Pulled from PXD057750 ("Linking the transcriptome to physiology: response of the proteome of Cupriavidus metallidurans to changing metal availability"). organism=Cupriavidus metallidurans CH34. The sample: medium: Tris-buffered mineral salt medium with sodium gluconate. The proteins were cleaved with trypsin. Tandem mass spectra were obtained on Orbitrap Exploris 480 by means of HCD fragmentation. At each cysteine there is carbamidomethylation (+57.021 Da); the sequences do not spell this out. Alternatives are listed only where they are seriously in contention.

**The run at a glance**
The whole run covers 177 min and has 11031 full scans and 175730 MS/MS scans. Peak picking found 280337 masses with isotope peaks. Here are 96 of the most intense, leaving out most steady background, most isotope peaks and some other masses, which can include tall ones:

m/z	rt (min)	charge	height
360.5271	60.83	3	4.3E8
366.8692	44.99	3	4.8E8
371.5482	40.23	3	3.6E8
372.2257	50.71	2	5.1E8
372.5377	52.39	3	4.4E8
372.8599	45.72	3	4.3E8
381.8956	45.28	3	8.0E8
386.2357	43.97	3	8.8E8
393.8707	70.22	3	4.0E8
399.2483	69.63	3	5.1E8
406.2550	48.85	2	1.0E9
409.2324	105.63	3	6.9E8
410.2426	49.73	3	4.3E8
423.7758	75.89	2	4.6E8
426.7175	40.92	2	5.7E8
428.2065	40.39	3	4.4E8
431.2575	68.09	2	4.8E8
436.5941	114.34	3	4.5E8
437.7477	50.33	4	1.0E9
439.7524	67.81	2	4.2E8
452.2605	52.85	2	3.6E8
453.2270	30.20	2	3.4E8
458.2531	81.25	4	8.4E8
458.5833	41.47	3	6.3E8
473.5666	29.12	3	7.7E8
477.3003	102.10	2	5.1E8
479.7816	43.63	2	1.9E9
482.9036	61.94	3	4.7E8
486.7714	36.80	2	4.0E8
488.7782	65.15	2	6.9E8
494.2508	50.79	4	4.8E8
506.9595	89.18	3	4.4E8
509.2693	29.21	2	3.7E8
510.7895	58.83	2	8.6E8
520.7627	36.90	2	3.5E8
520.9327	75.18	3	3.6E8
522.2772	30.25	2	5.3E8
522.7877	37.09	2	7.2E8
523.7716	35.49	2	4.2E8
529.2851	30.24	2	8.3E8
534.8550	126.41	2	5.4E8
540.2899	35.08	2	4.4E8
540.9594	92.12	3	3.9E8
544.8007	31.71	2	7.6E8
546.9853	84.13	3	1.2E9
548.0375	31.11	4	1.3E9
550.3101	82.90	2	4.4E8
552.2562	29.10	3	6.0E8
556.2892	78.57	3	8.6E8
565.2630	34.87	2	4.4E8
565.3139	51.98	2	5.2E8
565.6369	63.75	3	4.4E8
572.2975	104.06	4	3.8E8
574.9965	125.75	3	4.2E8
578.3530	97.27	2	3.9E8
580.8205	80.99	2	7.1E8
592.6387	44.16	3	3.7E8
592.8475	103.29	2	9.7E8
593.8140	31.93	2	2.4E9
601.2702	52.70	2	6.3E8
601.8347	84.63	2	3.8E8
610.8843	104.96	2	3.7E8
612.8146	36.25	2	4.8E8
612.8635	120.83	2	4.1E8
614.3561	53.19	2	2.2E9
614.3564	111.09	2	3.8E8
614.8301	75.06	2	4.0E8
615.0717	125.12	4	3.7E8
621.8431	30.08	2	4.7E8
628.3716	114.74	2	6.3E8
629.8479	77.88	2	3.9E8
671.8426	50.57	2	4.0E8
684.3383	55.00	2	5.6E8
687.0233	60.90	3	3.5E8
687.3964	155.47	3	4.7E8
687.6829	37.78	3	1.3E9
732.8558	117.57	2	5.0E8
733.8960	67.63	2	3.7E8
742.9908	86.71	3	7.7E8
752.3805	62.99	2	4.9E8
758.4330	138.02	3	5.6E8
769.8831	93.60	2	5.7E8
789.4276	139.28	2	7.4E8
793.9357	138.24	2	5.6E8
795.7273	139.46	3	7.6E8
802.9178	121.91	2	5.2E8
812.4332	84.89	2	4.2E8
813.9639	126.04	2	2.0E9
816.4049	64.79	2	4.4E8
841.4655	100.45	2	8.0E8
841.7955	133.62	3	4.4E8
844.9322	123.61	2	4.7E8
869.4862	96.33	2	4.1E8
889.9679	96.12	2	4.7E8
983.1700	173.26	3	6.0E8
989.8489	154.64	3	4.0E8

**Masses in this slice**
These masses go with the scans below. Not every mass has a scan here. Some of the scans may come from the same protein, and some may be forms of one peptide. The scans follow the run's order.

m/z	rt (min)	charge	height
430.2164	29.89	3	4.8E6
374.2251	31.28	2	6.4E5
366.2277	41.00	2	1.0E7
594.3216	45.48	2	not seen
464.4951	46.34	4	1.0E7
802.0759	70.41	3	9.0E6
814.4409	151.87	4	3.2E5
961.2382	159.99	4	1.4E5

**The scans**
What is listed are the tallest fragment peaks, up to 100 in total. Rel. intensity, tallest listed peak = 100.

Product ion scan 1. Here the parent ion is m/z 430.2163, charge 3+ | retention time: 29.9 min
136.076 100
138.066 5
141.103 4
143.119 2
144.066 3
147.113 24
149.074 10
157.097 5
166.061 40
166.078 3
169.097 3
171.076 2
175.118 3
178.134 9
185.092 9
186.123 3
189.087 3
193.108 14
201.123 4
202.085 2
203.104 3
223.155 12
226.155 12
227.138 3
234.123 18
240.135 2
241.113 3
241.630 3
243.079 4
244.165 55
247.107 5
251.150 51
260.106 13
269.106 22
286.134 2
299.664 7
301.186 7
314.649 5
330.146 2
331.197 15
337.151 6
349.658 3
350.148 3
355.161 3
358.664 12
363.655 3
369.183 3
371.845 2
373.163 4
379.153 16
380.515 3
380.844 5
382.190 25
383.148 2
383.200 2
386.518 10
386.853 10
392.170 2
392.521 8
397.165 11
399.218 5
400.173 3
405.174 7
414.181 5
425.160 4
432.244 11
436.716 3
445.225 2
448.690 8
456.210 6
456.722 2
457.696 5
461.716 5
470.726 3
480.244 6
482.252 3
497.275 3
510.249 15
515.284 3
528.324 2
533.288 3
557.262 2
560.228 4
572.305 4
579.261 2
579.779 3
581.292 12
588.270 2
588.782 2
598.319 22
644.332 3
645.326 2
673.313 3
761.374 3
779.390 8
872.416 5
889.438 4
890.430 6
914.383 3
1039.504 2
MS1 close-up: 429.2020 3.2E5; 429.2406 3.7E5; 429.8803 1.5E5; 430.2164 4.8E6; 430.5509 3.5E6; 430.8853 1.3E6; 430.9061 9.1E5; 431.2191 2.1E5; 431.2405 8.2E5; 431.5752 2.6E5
Top hit: no reliable match

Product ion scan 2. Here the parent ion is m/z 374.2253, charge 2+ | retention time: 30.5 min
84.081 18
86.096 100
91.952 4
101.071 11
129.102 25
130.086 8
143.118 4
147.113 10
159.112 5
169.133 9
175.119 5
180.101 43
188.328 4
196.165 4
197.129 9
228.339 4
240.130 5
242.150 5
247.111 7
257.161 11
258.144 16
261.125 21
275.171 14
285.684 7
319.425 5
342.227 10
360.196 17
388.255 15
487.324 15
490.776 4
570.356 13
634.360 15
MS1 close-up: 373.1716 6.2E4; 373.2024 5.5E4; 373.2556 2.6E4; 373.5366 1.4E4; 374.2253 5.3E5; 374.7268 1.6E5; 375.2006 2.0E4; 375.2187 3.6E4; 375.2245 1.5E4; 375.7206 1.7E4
Top hit: LVM(ox)LAGK, 0.70; alternatively LM(ox)VLAGK, 0.25
The peaks leave doubt about the order of one residue pair.
Source protein: Cupin type-2 domain-containing protein (Rmet_5777, Q1LB40), if the peptide is right
Peaks accounted for (first sequence): y1+ +K = 147.113; y3+ +AG = 275.171; y4+ +L = 388.255; y6+ +VM(ox) = 634.360; b3+ +LVM(ox) = 360.196; y1-H2O+ = 129.102; y1-NH3+ = 130.086; y3-H2O+ = 257.161; y3-NH3+ = 258.144; prec-CH4SO++ = 342.227; int LAG = 242.150; int VM(ox) = 247.111; int M(ox)L = 261.125; imm K-NH3 = 84.081; imm L/I = 86.096

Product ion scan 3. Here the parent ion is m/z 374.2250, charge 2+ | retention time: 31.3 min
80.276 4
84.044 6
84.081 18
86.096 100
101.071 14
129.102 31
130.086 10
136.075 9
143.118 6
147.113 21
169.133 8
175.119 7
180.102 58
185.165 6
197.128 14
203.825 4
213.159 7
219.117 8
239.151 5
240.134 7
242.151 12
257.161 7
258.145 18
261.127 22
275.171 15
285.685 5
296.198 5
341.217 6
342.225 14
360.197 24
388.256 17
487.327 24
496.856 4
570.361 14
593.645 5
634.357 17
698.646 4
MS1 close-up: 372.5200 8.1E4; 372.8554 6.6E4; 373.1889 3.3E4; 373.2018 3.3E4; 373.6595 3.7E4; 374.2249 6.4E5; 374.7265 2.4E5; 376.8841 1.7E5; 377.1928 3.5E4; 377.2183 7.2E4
Top hit: LVM(ox)LAGK, 0.99
Source protein: Cupin type-2 domain-containing protein (Rmet_5777, Q1LB40)
Peaks accounted for: y1+ +K = 147.113; y3+ +AG = 275.171; y4+ +L = 388.256; y6+ +VM(ox) = 634.357; b2+ +LV = 213.159; b3+ +M(ox) = 360.197; y1-H2O+ = 129.102; y1-NH3+ = 130.086; y3-H2O+ = 257.161; y3-NH3+ = 258.145; y6-CH4SO+ = 570.361; b3-CH4SO+ = 296.198; a2+ = 185.165; prec-CH4SO++ = 342.225; int LAG = 242.151; int M(ox)L = 261.127; imm K-NH3 = 84.081; imm L/I = 86.096

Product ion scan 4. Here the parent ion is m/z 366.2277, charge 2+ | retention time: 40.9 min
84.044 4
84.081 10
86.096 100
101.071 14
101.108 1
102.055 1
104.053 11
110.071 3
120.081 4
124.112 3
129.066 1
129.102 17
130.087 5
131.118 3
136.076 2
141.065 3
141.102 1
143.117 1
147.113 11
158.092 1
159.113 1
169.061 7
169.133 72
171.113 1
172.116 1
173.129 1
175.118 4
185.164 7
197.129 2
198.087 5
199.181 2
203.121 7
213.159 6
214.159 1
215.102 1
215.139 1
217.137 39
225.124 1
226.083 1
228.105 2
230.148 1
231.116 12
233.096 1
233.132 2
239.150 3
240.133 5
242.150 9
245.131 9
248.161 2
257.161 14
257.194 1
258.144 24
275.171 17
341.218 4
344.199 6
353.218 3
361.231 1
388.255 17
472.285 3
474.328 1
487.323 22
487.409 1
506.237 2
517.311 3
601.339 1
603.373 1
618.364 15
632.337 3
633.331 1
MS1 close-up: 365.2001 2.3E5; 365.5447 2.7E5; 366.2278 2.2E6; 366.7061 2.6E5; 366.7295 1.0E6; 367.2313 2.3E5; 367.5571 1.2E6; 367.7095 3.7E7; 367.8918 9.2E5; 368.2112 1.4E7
Compared with scan 3, the neutral mass is about 15.99 Da lighter. Recurring here: that scan's b2+, y1+, y3+ and y4+. Shifted by that mass: scan 3's b3+ to 344.199, y6+ to 618.364.
Top hit: LVMLAGK, 0.90
Source protein: Cupin type-2 domain-containing protein (Rmet_5777, Q1LB40)
Peaks accounted for: y1+ +K = 147.113; y3+ +AG = 275.171; y4+ +L = 388.255; y6+ +VM = 618.364; b2+ +LV = 213.159; b3+ +M = 344.199; y1-H2O+ = 129.102; y1-NH3+ = 130.087; y3-H2O+ = 257.161; y3-NH3+ = 258.144; y6-NH3+ = 601.339; a2+ = 185.164; int AG-CO = 101.071; int AG = 129.066; int VM-CO = 203.121; int ML-CO = 217.137; int VM = 231.116; int LAG = 242.150; int ML = 245.131; imm K-NH3 = 84.081; imm L/I = 86.096; imm K = 101.108; imm M = 104.053

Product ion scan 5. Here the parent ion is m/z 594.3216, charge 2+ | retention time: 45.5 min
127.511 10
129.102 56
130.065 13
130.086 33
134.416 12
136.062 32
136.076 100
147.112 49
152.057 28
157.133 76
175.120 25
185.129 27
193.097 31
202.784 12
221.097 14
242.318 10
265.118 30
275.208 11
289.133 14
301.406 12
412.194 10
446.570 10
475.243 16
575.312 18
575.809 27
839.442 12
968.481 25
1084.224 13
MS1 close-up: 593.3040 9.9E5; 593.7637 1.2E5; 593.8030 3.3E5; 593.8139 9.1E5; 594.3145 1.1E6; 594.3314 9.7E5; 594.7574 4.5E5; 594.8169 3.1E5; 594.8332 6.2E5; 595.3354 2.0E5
Top hit: unidentified

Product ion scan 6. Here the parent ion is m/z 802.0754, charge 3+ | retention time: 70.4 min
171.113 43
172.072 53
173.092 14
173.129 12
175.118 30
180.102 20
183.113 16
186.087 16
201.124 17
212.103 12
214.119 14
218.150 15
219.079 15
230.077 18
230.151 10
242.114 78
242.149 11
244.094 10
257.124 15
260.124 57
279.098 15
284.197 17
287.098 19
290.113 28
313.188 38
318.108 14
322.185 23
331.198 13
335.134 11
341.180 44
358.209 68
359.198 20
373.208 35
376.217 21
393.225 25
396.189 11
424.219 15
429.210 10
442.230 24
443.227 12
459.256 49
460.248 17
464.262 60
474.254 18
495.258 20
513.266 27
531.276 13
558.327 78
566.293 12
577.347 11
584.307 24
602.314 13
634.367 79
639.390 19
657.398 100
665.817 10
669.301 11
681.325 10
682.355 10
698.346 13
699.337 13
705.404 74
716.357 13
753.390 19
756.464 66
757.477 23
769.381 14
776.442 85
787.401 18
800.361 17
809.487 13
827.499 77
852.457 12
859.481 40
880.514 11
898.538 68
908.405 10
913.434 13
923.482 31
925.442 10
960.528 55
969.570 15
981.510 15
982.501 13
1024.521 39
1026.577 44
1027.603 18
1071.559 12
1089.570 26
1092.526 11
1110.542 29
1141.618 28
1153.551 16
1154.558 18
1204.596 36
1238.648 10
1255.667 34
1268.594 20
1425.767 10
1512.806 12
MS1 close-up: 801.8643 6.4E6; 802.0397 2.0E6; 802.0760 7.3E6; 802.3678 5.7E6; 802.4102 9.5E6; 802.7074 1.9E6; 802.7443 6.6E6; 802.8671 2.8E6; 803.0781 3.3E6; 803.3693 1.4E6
Top hit: no reliable match
Seems to contain ions of: GNYDETM(ox)AAGIAAFR/2 at m/z 801.86, with b2+ = 172.072; y1+ = 175.118; y2+ = 322.185; b3+ = 335.134; y3+ = 393.225; y4+ = 464.262; y5+ = 577.347; y6+ = 634.367; y7+ = 705.404; y8+ = 776.442; y9+ = 923.482; y10+ = 1024.521; y12+ = 1268.594

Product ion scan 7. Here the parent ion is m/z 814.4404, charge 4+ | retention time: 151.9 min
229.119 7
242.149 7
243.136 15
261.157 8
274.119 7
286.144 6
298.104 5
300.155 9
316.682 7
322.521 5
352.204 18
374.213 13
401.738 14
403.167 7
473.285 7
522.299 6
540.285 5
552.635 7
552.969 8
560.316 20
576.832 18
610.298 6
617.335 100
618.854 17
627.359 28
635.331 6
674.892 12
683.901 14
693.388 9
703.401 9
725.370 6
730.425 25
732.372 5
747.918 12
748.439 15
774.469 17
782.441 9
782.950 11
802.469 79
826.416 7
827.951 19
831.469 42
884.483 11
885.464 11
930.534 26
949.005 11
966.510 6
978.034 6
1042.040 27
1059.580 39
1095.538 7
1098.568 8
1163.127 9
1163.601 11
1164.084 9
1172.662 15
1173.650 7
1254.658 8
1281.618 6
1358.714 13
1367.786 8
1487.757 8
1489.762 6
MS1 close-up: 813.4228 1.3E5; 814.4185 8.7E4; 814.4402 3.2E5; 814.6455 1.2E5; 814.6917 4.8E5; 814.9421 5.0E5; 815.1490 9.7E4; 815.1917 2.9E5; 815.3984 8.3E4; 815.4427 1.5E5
Top hit: RLPQHAVPGPVTIQCLEGEIEVTLGSVAQR, 0.99
Source protein: Cupin type-2 domain-containing protein (Rmet_5777, Q1LB40)
Peaks accounted for: y3+ +AQR = 374.213; y4+ +V = 473.285; y5+ +S = 560.316; y6+ +G = 617.335; y7+ +L = 730.425; y8+ +T = 831.469; y9+ +V = 930.534; y10+ +E = 1059.580; y11+ +I = 1172.662; y13+ +GE = 1358.714; y14+ +E = 1487.757; b5++ = 316.682; b6+ +A = 703.401; b6++ = 352.204; b7+ +V = 802.469; b7++ = 401.738; b11++ = 576.832; b12++ +T = 627.359; b13++ +I = 683.901; b14++ +Q = 747.918; b15++ +C = 827.951; b16++ +L = 884.483; b17++ +E = 949.005; b19++ +GE = 1042.040; b20++ +I = 1098.568; b12-NH3++ = 618.854; b13-H2O++ = 674.892; b23-NH3++ = 1254.658; a7+ = 774.469; int EV = 229.119; int IQ = 242.149; int LE = 243.136; int CL = 274.119; int LEG = 300.155; int CLE = 403.167

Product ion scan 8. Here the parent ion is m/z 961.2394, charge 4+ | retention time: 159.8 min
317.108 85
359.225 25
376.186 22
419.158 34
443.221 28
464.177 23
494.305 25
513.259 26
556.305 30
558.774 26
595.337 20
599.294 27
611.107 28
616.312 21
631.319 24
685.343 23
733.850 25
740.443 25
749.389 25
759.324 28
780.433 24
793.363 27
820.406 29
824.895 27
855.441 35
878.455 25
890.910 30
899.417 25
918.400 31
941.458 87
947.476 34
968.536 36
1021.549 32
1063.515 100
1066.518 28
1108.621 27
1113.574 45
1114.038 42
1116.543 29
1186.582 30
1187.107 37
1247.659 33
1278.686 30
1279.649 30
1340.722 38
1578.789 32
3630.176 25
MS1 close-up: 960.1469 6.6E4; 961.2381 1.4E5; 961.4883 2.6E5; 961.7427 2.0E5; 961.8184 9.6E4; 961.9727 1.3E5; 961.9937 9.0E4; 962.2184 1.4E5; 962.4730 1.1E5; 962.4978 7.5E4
Top hit: AGAMTVSEVAAAGVAALFVPFPHAVDDHQTTNATFLSK, 0.60
Source protein: UDP-N-acetylglucosamine--N-acetylmuramyl-(pentapeptide) pyrophosphoryl-undecaprenol N-acetylglucosamine transferase (murG, Q1LIM6), if the peptide is right
Peaks accounted for: y4+ = 494.305; y5+ +T = 595.337; y7+ +NA = 780.433; y11+ = 1247.659; y17++ = 941.458; y19++ +PF = 1063.515; y21++ +FV = 1186.582; b13+ = 1116.543; b6-H2O+ = 513.259; b10-H2O+ = 899.417

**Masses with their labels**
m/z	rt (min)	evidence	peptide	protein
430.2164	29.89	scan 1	unknown	-
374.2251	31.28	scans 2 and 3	LVM(ox)LAGK	Cupin type-2 domain-containing protein (Q1LB40)
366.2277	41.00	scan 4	LVMLAGK	Cupin type-2 domain-containing protein (Q1LB40)
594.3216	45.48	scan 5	unknown	-
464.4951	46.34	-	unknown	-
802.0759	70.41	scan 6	unknown	-
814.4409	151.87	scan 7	RLPQHAVPGPVTIQCLEGEIEVTLGSVAQR	Cupin type-2 domain-containing protein (Q1LB40)
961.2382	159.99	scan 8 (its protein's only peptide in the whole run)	AGAMTVSEVAAAGVAALFVPFPHAVDDHQTTNATFLSK (uncertain)	murG, if the peptide is right (rests on one peptide)

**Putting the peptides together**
- Scans 3, 4 and 7: 2 peptides of Cupin type-2 domain-containing protein (Rmet_5777, Q1LB40). These scans cover residues 40-76 of its 111 residues. Scan 2 may belong here too.